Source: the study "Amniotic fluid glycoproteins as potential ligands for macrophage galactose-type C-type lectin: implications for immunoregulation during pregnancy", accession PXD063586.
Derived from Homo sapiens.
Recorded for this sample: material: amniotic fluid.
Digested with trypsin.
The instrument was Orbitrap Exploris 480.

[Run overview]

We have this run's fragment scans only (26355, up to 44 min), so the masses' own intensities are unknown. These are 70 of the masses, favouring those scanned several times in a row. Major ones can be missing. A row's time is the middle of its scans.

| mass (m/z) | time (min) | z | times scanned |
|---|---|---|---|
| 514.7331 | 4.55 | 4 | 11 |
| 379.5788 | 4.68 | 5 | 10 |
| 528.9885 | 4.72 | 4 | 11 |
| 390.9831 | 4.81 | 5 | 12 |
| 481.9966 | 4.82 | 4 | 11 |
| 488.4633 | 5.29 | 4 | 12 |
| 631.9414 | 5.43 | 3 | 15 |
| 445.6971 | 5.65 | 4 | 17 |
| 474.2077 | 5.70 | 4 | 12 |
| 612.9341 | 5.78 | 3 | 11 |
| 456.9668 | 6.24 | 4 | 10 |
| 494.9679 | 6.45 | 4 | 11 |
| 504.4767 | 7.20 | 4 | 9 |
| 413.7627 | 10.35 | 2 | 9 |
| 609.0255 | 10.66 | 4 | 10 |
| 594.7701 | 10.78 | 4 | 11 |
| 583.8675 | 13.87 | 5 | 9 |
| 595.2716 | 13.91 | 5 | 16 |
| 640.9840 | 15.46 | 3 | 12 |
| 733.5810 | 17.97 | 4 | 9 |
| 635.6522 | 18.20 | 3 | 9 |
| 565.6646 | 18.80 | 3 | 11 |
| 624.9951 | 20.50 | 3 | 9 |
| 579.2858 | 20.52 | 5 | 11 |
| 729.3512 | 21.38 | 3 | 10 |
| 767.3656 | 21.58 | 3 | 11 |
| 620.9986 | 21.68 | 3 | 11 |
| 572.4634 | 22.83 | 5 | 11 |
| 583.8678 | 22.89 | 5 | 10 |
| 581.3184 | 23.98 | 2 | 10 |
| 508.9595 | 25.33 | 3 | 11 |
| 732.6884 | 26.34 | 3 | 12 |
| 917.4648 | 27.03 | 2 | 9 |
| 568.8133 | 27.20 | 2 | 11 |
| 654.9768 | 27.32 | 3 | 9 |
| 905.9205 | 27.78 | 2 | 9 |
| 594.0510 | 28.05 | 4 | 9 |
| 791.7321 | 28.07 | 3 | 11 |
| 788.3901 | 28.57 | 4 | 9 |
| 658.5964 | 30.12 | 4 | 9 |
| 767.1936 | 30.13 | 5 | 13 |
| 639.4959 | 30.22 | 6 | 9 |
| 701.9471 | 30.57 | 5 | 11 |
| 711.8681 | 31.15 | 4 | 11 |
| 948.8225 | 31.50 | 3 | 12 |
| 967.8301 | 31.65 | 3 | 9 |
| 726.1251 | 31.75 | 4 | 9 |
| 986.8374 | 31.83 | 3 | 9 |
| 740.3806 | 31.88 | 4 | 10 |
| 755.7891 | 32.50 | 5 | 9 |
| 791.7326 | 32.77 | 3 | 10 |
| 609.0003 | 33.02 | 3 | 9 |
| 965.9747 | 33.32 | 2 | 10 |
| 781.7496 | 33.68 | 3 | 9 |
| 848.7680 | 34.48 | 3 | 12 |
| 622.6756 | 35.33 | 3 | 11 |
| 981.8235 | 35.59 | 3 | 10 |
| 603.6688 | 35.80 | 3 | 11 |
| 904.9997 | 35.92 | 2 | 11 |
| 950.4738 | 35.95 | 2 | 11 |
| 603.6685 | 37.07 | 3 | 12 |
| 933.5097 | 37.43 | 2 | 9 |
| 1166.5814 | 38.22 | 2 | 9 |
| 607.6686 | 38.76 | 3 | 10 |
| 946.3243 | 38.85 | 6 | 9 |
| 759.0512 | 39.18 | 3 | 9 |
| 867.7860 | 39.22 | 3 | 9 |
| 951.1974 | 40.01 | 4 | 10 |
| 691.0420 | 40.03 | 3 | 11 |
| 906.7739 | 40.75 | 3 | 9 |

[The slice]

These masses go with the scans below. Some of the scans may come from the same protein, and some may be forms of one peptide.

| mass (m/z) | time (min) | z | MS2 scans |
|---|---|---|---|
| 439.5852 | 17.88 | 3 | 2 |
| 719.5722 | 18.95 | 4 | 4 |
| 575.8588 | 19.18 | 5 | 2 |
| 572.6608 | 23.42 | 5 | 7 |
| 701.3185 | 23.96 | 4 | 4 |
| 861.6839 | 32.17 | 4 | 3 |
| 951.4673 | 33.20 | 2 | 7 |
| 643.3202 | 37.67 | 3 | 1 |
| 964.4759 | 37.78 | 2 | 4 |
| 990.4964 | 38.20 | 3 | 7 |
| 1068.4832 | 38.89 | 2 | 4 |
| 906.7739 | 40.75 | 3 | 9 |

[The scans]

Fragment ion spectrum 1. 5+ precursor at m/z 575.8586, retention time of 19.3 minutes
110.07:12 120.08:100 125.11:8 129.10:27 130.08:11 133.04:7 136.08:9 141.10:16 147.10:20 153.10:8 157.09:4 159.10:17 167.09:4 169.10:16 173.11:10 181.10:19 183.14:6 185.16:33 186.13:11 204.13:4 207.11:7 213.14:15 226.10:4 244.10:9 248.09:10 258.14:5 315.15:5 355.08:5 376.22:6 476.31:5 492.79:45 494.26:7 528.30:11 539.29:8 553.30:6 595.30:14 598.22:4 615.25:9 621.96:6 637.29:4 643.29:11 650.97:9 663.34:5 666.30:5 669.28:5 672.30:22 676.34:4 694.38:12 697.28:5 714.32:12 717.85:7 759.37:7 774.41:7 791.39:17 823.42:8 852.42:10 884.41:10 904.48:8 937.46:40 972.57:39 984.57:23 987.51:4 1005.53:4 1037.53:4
Fragment ions:
ion	m/z
y3 +TQK	376.22
y4 +Y	539.29
y5 +H	676.34
y11++	717.85
y14++ +SVM(ox)	884.41
y15+++ +C(cam)	643.29
y16+++ +S	672.30
b2 +WQ	315.15
b5 +EGN	615.25
b6 +V	714.32
y2-NH3	258.14
y14-CH4SO++	852.42
b5-NH3	598.22
imm H	110.07
imm F	120.08
imm C(cam)	133.04
imm Y	136.08
Peptide matches:
- WQEGNVFSC(cam)SVM(ox)HEALH(cam)NHYTQK (unlikely, 15%)
- WQEGNVFSC(cam)SVM(ox)H(cam)EALHNHYTQK (unlikely, 15%)
Source protein: Immunoglobulin heavy constant gamma 4 (IGHG4, P01861), if the peptide is right

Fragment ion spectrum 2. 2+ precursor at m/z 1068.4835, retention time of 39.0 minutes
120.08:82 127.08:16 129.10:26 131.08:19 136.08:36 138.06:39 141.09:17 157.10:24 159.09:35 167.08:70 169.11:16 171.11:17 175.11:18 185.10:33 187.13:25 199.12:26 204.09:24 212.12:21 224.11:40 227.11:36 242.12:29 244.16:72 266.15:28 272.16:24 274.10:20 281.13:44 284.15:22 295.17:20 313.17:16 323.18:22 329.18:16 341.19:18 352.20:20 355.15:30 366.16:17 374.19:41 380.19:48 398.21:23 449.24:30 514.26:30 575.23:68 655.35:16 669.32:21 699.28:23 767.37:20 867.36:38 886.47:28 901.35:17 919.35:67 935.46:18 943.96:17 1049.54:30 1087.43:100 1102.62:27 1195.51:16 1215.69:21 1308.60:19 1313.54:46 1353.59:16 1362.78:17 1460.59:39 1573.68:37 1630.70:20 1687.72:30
Fragment ions:
ion	m/z
y4	449.24
y10	1049.54
b5	575.23
b8 +PSC(cam)	919.35
b10 +PA	1087.43
b12 +PE	1313.54
b13 +F	1460.59
b14 +L	1573.68
b15 +G	1630.70
b16 +G	1687.72
internal PAP	266.15
internal PPC(cam)	355.15
internal PAPEFL	655.35
imm F	120.08
imm Y	136.08
Peptide matches:
- YGPPC(cam)PSC(cam)PAPEFLGGPSVF (probable, 85%)
Source protein: Immunoglobulin heavy constant gamma 4 (IGHG4, P01861)

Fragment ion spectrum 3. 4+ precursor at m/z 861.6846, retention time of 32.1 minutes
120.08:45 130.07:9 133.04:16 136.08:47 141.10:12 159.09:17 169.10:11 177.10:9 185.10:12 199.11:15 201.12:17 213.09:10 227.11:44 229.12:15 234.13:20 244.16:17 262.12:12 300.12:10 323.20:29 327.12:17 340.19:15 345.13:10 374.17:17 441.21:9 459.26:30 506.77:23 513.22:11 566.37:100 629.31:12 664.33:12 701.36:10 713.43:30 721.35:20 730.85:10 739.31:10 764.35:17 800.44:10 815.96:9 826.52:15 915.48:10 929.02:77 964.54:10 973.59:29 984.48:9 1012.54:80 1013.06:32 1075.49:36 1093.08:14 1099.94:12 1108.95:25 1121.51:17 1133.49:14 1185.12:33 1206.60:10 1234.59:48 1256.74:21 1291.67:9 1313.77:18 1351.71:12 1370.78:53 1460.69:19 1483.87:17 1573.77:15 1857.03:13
Fragment ions:
ion	m/z
y5	566.37
y6 +F	713.43
y7 +L	826.52
y8 +F	973.59
y11 +PSV	1256.74
y12 +G	1313.77
y13 +G	1370.78
y14 +L	1483.87
y17 +PEF	1857.03
y17++	929.02
y18++ +A	964.54
y19++ +P	1013.06
y20++ +C(cam)	1093.08
y22++ +PS	1185.12
b2 +VE	229.12
b5 +SK(cam)Y	664.33
b6 +G	721.35
b9 +PPC(cam)	1075.49
a2	201.12
internal PEF	374.17
internal PSC(cam)PA	513.22
imm F	120.08
imm C(cam)	133.04
imm Y	136.08
Peptide matches:
- VESK(cam)YGPPC(cam)PSC(cam)PAPEFLGGPSVFLFPPKPK (likely, 70%)
Source protein: Immunoglobulin heavy constant gamma 4 (IGHG4, P01861), if the peptide is right

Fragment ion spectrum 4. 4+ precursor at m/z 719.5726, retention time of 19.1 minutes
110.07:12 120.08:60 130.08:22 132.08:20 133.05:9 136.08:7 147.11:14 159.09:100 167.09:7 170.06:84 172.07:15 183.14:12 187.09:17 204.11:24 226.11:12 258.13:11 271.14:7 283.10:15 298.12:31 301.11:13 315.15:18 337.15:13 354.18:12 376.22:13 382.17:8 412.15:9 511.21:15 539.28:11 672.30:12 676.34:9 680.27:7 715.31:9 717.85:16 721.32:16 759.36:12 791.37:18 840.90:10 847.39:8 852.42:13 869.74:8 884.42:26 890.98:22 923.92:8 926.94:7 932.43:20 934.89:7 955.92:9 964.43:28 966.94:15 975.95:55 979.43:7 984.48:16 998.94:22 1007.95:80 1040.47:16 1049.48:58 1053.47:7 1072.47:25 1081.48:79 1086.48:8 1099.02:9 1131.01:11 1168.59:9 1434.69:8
Fragment ions:
ion	m/z
y1 +K	147.11
y3 +TQ	376.22
y4 +Y	539.28
y5 +H	676.34
y7 +H(cam)N	984.48
y9 +AL	1168.59
y11 +HE	1434.69
y11++	717.85
y12++ +M(ox)	791.37
y13++ +V	840.90
y14++ +S	884.42
y15++ +C(cam)	964.43
y16++ +S	1007.95
y16+++	672.30
y17++ +F	1081.48
y17+++	721.32
y18++ +V	1131.01
b2 +WQ	315.15
y12-CH4SO++	759.36
y14-CH4SO++	852.42
y15-CH4SO++	932.43
y15-NH3++	955.92
y16-CH4SO++	975.95
y16-H2O++	998.94
y17-CH4SO++	1049.48
y17-H2O++	1072.47
y18-CH4SO++	1099.02
b2-NH3	298.12
p-NH3++++	715.31
internal GN	172.07
internal EGN-H2O	283.10
internal EGN	301.11
imm H	110.07
imm F	120.08
imm Y	136.08
imm W	159.09
Peptide matches:
- WQEGNVFSC(cam)SVM(ox)HEALH(cam)NHYTQK (likely, 65%)
- WQEGNVFSC(cam)SVM(ox)HEALHNH(cam)YTQK (unlikely, 5%)
Source protein: Immunoglobulin heavy constant gamma 4 (IGHG4, P01861), if the peptide is right

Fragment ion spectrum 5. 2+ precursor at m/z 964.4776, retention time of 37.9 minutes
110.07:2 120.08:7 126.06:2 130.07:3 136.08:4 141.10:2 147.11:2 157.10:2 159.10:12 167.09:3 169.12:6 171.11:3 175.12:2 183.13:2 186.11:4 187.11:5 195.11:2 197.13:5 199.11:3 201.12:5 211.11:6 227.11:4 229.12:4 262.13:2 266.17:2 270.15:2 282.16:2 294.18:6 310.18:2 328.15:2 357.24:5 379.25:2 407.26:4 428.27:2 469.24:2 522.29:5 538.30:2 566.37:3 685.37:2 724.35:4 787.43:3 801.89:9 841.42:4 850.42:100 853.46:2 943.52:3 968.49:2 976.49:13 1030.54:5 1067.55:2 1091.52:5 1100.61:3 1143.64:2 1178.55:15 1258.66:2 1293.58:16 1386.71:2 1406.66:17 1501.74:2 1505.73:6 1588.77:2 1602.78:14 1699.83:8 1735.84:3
Fragment ions:
ion	m/z
y1 +R	175.12
y4 +LYS	538.30
y5 +F	685.37
y8 +GSF	976.49
y9 +D	1091.52
y10 +S	1178.55
y11 +D	1293.58
y12 +L	1406.66
y13 +V	1505.73
y14 +P	1602.78
y14++	801.89
y15 +P	1699.83
y15++	850.42
b2 +(+26)-TT	229.12
b5 +PPV	522.29
y15-H2O++	841.42
a2	201.12
internal PP	195.11
internal PV	197.13
internal PPV	294.18
internal PPVL	407.26
imm F	120.08
imm Y	136.08
Peptide matches:
- (+26)-TTPPVLDSDGSFFLYSR (probable, 85%)
Source protein: Immunoglobulin heavy constant gamma 4 (IGHG4, P01861)

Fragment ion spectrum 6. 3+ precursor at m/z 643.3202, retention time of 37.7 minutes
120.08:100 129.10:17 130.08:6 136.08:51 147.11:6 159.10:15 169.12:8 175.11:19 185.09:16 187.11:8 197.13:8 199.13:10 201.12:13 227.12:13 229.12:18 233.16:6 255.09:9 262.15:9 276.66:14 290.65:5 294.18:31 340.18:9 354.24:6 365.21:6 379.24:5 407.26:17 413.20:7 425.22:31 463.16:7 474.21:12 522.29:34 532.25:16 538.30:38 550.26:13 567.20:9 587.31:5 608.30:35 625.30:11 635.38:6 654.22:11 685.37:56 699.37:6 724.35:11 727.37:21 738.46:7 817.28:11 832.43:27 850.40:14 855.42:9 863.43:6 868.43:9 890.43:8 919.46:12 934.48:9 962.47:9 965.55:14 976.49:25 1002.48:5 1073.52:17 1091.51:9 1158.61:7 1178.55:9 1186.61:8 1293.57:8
Same neutral mass as scan 5, at another charge and at about the same time. Shared peaks include scan 5's b5, y4, y5, y8, y9, y10 and y11.
Fragment ions:
ion	m/z
y2 +SR	262.15
y3 +Y	425.22
y4 +L	538.30
y5 +F	685.37
y7 +SF	919.46
y8 +G	976.49
y9 +D	1091.51
y10 +S	1178.55
y11 +D	1293.57
b5	522.29
b6 +L	635.38
a2	201.12
internal PPV	294.18
imm F	120.08
imm Y	136.08
Peptide matches:
- (+26)-TTPPVLDSDGSFFLYSR (likely, 70%)
Source protein: Immunoglobulin heavy constant gamma 4 (IGHG4, P01861), if the peptide is right

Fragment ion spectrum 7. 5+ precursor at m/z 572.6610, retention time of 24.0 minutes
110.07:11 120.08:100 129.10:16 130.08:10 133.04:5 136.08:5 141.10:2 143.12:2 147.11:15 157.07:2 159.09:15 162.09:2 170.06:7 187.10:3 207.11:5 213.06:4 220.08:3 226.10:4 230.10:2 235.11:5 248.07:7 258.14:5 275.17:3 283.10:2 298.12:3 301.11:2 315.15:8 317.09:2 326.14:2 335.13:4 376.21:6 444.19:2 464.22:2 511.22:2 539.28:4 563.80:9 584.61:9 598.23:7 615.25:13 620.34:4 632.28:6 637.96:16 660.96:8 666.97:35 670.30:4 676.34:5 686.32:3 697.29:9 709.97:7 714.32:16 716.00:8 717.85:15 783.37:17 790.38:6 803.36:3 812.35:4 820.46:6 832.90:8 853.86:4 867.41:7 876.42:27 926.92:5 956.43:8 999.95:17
Fragment ions:
ion	m/z
y1 +K	147.11
y2 +Q	275.17
y4 +YT	539.28
y5 +H	676.34
y6 +N	790.38
y7++ +H	464.22
y11++	717.85
y12++ +M	783.37
y13++ +V	832.90
y14++ +S	876.42
y14+++	584.61
y15++ +C(cam)	956.43
y15+++	637.96
y16++ +S	999.95
y16+++	666.97
y17+++ +F	716.00
b2 +WQ	315.15
b3 +E	444.19
b5 +GN	615.25
b6 +V	714.32
y2-NH3	258.14
y14-H2O++	867.41
b2-NH3	298.12
b5-NH3	598.23
b6-NH3	697.29
a6	686.32
internal SC(cam)-CO	220.08
internal SC(cam)	248.07
internal EGN-H2O	283.10
internal EGN	301.11
imm H	110.07
imm F	120.08
imm C(cam)	133.04
imm Y	136.08
Peptide matches:
- WQEGNVFSC(cam)SVMH(cam)EALHNHYTQK (possible, 50%)
- WQEGNVFSC(cam)SVMHE(cam)ALHNHYTQK (unlikely, 15%)
- WQEGNVFSC(cam)SVMHEALH(cam)NHYTQK (unlikely, 5%)
Source protein: Immunoglobulin heavy constant gamma 4 (IGHG4, P01861), if the peptide is right

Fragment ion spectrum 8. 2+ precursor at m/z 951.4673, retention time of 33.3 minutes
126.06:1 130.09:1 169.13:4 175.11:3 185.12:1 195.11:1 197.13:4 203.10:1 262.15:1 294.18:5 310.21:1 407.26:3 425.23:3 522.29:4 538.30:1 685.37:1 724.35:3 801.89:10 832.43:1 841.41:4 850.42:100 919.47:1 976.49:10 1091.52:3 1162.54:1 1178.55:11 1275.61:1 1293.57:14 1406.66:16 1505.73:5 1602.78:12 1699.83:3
Relative to scan 5, the neutral mass is about 26.02 Da lighter. Recurring here: that scan's y10, y11, y12, y13, y14, y14++, y15 and y15++. Moved by the same mass: scan 5's b2 to 203.10.
Fragment ions:
ion	m/z
y2 +SR	262.15
y4 +LY	538.30
y5 +F	685.37
y6 +F	832.43
y7 +S	919.47
y8 +G	976.49
y9 +D	1091.52
y10 +S	1178.55
y11 +D	1293.57
y12 +L	1406.66
y13 +V	1505.73
y14 +P	1602.78
y14++	801.89
y15 +P	1699.83
y15++	850.42
b2 +TT	203.10
y15-H2O++	841.41
internal PV-CO	169.13
internal PP	195.11
internal PV	197.13
internal PPV	294.18
internal PVL	310.21
internal PPVL	407.26
internal PPVLD	522.29
Peptide matches:
- TTPPVLDSDGSFFLYSR (confident, 99%)
Source protein: Immunoglobulin heavy constant gamma 4 (IGHG4, P01861)

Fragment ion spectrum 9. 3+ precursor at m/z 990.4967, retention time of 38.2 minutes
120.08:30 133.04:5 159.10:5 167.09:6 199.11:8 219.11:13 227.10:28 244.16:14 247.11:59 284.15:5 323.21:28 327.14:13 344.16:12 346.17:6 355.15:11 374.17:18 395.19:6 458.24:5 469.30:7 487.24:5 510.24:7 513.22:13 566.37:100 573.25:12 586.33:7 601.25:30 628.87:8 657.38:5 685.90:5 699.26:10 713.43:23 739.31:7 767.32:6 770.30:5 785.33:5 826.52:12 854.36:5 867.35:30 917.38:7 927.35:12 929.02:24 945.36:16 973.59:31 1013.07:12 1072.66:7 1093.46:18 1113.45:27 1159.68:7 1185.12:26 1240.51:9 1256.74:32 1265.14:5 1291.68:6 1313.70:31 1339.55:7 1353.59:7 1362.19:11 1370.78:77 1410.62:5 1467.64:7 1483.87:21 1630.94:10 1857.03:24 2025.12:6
Fragment ions:
ion	m/z
y5	566.37
y6 +F	713.43
y7 +L	826.52
y8 +F	973.59
y9 +V	1072.66
y10 +S	1159.68
y11 +P	1256.74
y11++	628.87
y12++ +G	657.38
y13 +G	1370.78
y13++	685.90
y14 +L	1483.87
y15 +F	1630.94
y17 +PE	1857.03
y17++	929.02
y19 +PA	2025.12
y19++	1013.07
y22++ +PSC(cam)	1185.12
y23++ +C(cam)	1265.14
y25++ +PP	1362.19
b2 +(+26)-YG	247.11
b3 +P	344.16
b5 +PC(cam)	601.25
b7 +PS	785.33
b8 +C(cam)	945.36
b10 +PA	1113.45
b12 +PE	1339.55
b7-H2O	767.32
b8-H2O	927.35
a2	219.11
a5	573.25
internal PE-CO	199.11
internal PE	227.10
internal PPK	323.21
internal PEF	374.17
internal PAPE	395.19
internal PSC(cam)PA	513.22
internal PPC(cam)PSC(cam)	699.26
imm F	120.08
imm C(cam)	133.04
Peptide matches:
- (+26)-YGPPC(cam)PSC(cam)PAPEFLGGPSVFLFPPKPK (probable, 90%)
Source protein: Immunoglobulin heavy constant gamma 4 (IGHG4, P01861)

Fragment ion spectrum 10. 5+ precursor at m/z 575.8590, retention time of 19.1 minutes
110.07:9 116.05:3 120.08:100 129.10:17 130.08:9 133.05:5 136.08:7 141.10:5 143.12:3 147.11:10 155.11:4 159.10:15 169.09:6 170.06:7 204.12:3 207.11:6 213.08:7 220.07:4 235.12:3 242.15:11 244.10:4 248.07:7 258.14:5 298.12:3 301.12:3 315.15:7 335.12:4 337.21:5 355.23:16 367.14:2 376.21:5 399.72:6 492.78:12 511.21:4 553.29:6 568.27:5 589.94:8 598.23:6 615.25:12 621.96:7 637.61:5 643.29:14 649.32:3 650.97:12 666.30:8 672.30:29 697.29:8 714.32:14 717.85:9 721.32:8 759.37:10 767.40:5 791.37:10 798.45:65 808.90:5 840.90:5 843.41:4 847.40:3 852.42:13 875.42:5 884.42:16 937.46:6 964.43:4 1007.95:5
Fragment ions:
ion	m/z
y6	847.40
y10++	649.32
y11++ +H	717.85
y12++ +M(ox)	791.37
y13++ +V	840.90
y14++ +S	884.42
y14+++	589.94
y15++ +C(cam)	964.43
y15+++	643.29
y16++ +S	1007.95
y16+++	672.30
y17+++ +F	721.32
b2 +WQ	315.15
b5 +EGN	615.25
b6 +V	714.32
y12-CH4SO++	759.37
y13-CH4SO++	808.90
y14-CH4SO++	852.42
b2-NH3	298.12
b5-NH3	598.23
b6-NH3	697.29
internal SC(cam)-CO	220.07
internal SC(cam)	248.07
imm H	110.07
imm F	120.08
imm Y	136.08
Peptide matches:
- WQEGNVFSC(cam)SVM(ox)HEALHNH(cam)YTQK (possible, 60%)
- WQEGNVFSC(cam)SVM(ox)HEALH(cam)NHYTQK (unlikely, 10%)
Source protein: Immunoglobulin heavy constant gamma 4 (IGHG4, P01861), if the peptide is right

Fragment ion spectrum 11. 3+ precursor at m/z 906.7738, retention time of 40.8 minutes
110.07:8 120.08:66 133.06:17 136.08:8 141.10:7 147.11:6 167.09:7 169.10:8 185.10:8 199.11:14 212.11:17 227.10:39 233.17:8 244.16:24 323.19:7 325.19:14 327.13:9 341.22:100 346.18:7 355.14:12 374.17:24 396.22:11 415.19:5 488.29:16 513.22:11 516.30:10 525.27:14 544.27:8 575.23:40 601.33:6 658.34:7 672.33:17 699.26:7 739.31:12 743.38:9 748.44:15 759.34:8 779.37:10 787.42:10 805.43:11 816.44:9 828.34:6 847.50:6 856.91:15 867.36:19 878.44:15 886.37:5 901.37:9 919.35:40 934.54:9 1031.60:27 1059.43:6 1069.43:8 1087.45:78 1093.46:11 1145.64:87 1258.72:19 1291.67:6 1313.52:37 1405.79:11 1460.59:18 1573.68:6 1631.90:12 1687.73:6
Against scan 2, this peptide measures about 582.35 Da heavier. Shared peaks include that scan's b5, b8, b12, b13, b14 and b16. Shifted by that mass: that scan's y4 to 1031.60 (y9 here), y10 to 1631.90 (y15 here).
Fragment ions:
ion	m/z
y1 +K	147.11
y3 +PP	341.22
y4 +F	488.29
y6 +FL	748.44
y7 +V	847.50
y8 +S	934.54
y9 +P	1031.60
y9++	516.30
y11 +GG	1145.64
y12 +L	1258.72
y13 +F	1405.79
y15 +PE	1631.90
y15++	816.44
b5	575.23
b8 +PSC(cam)	919.35
b12	1313.52
b13 +F	1460.59
b14 +L	1573.68
b16 +GG	1687.73
b10-H2O	1069.43
internal PA	169.10
internal PE	227.10
internal LGGP	325.19
internal PPC(cam)	355.14
internal PEF	374.17
internal PSC(cam)PA	513.22
internal PPC(cam)PSC(cam)	699.26
imm F	120.08
imm Y	136.08
Peptide matches:
- YGPPC(cam)PSC(cam)PAPEFLGGPSVFLFPPK (confident, 99%)
Source protein: Immunoglobulin heavy constant gamma 4 (IGHG4, P01861)

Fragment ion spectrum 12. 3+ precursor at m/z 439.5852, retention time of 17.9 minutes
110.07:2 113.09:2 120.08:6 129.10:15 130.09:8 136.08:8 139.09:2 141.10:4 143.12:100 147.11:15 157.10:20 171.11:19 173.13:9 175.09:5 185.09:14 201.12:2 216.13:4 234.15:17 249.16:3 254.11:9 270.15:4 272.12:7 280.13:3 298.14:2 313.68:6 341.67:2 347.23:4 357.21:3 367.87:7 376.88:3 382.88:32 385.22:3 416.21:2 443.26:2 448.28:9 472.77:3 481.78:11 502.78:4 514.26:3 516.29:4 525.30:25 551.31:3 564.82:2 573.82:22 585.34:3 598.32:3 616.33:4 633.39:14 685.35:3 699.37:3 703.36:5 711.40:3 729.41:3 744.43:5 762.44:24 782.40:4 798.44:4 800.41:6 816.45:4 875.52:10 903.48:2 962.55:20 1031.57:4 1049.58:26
Fragment ions:
ion	m/z
y2 +SK	234.15
y3 +I	347.23
y4 +T	448.28
y5 +K(cam)	633.39
y6 +E	762.44
y7 +I	875.52
y8 +S	962.55
y8++	481.78
y9 +S	1049.58
y9++	525.30
y10++ +P	573.82
y10+++	382.88
b2 +GL	171.11
y1-NH3	130.09
y2-H2O	216.13
y6-H2O	744.43
y8-H2O++	472.77
y9-H2O	1031.57
y9-H2O++	516.29
y10-H2O++	564.82
a2	143.12
internal PS-CO	157.10
internal SI-CO	173.13
internal PS	185.09
internal SI	201.12
internal PSS-H2O	254.11
internal PSS	272.12
internal EK(cam)T	416.21
internal PSSIEK(cam)	699.37
Peptide matches:
- GLPSSIEK(cam)TISK (likely, 75%)
Source protein: Immunoglobulin heavy constant gamma 4 (IGHG4, P01861), if the peptide is right

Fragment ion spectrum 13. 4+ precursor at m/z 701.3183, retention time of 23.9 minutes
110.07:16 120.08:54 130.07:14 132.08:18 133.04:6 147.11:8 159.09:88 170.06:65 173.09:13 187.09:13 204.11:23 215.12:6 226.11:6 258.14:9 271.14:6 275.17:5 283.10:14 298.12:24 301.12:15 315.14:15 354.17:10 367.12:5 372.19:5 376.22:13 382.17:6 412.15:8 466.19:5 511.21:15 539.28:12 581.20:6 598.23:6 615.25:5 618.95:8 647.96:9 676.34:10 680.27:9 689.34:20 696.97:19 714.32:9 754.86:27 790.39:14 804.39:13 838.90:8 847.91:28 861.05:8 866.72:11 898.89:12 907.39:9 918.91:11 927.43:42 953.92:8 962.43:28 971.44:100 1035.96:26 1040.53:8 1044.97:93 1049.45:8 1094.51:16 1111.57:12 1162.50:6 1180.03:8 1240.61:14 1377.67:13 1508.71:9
Fragment ions:
ion	m/z
y1 +K	147.11
y2 +Q	275.17
y3 +T	376.22
y4 +Y	539.28
y5 +H	676.34
y6 +N	790.39
y8 +LH	1040.53
y9 +A	1111.57
y10 +E	1240.61
y11 +H	1377.67
y11++	689.34
y12 +M	1508.71
y12++	754.86
y13++ +V	804.39
y14++ +S	847.91
y15+++ +C(cam)	618.95
y16++ +S	971.44
y16+++	647.96
y17++ +F	1044.97
y18++ +V	1094.51
y20++ +GN	1180.03
b2 +WQ	315.14
b5 +EGN	615.25
b6 +V	714.32
y14-H2O++	838.90
y15-H2O++	918.91
y16-H2O++	962.43
y17-H2O++	1035.96
b2-NH3	298.12
b5-NH3	598.23
internal GNV	271.14
internal EGN-H2O	283.10
internal EGN	301.12
imm H	110.07
imm F	120.08
imm W	159.09
Peptide matches:
- WQEGNVFSC(cam)SVMHEALHNHYTQK (confident, 99%)
Source protein: Immunoglobulin heavy constant gamma 4 (IGHG4, P01861)

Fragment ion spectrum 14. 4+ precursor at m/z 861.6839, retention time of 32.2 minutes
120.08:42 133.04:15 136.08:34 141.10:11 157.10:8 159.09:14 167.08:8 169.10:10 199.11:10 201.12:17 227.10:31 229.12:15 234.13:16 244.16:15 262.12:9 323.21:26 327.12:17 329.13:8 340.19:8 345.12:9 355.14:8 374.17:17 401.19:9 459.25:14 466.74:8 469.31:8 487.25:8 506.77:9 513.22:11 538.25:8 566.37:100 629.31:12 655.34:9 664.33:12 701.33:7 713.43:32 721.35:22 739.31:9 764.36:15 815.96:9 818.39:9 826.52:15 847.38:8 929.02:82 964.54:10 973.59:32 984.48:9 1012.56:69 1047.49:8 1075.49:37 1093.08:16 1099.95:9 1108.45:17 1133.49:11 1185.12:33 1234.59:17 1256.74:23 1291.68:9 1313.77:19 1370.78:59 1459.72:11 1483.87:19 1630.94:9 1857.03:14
Compared with scan 9, this peptide measures about 474.24 Da heavier. The peaks in common include scan 9's y8, y11, y13, y14, y15, y17, y17++ and y22++. Shifted by that mass: scan 9's b2 to 721.35 (b6 here), b5 to 1075.49 (b9 here).
Fragment ions:
ion	m/z
y4	469.31
y5 +P	566.37
y6 +F	713.43
y7 +L	826.52
y8 +F	973.59
y11 +PSV	1256.74
y12 +G	1313.77
y13 +G	1370.78
y14 +L	1483.87
y15 +F	1630.94
y17 +PE	1857.03
y17++	929.02
y18++ +A	964.54
y20++ +C(cam)P	1093.08
y22++ +PS	1185.12
b2 +VE	229.12
b5 +SK(cam)Y	664.33
b6 +G	721.35
b9 +PPC(cam)	1075.49
b9++	538.25
b7-NH3++	401.19
a2	201.12
a9	1047.49
internal PE	227.10
internal PPK	323.21
internal C(cam)PA	329.13
internal C(cam)PS	345.12
internal PPC(cam)	355.14
internal PEF	374.17
internal PEFL	487.25
internal PAPEFL	655.34
imm F	120.08
imm C(cam)	133.04
imm Y	136.08
Peptide matches:
- VESK(cam)YGPPC(cam)PSC(cam)PAPEFLGGPSVFLFPPKPK (likely, 70%)
Source protein: Immunoglobulin heavy constant gamma 4 (IGHG4, P01861), if the peptide is right

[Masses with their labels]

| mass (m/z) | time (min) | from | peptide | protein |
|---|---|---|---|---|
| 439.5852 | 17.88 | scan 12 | GLPSSIEK(cam)TISK (uncertain) | IGHG4, if the peptide is right |
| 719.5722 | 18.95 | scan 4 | WQEGNVFSC(cam)SVM(ox)HEALH(cam)NHYTQK (uncertain) | IGHG4, if the peptide is right |
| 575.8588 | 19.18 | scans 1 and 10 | WQEGNVFSC(cam)SVM(ox)HEALHNH(cam)YTQK (uncertain) | IGHG4, if the peptide is right |
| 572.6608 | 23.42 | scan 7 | WQEGNVFSC(cam)SVMH(cam)EALHNHYTQK (uncertain) | IGHG4, if the peptide is right |
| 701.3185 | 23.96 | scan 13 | WQEGNVFSC(cam)SVMHEALHNHYTQK | IGHG4 |
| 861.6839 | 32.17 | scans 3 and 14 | VESK(cam)YGPPC(cam)PSC(cam)PAPEFLGGPSVFLFPPKPK (uncertain) | IGHG4, if the peptide is right |
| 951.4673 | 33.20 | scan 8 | TTPPVLDSDGSFFLYSR | IGHG4 |
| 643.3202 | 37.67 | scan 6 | (+26)-TTPPVLDSDGSFFLYSR (uncertain) | IGHG4, if the peptide is right |
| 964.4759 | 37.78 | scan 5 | (+26)-TTPPVLDSDGSFFLYSR | IGHG4 |
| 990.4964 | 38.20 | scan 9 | (+26)-YGPPC(cam)PSC(cam)PAPEFLGGPSVFLFPPKPK | IGHG4 |
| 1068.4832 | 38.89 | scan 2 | YGPPC(cam)PSC(cam)PAPEFLGGPSVF | IGHG4 |
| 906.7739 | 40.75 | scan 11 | YGPPC(cam)PSC(cam)PAPEFLGGPSVFLFPPK | IGHG4 |

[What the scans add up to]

- Scans 2, 5, 8, 9, 11 and 13: 5 peptides of Immunoglobulin heavy constant gamma 4 (IGHG4, P01861). These scans cover residues 102-128, 273-289 and 297-319 of its 396 residues. Scans 1, 3, 4, 6, 7, 10, 12 and 14 may belong here too.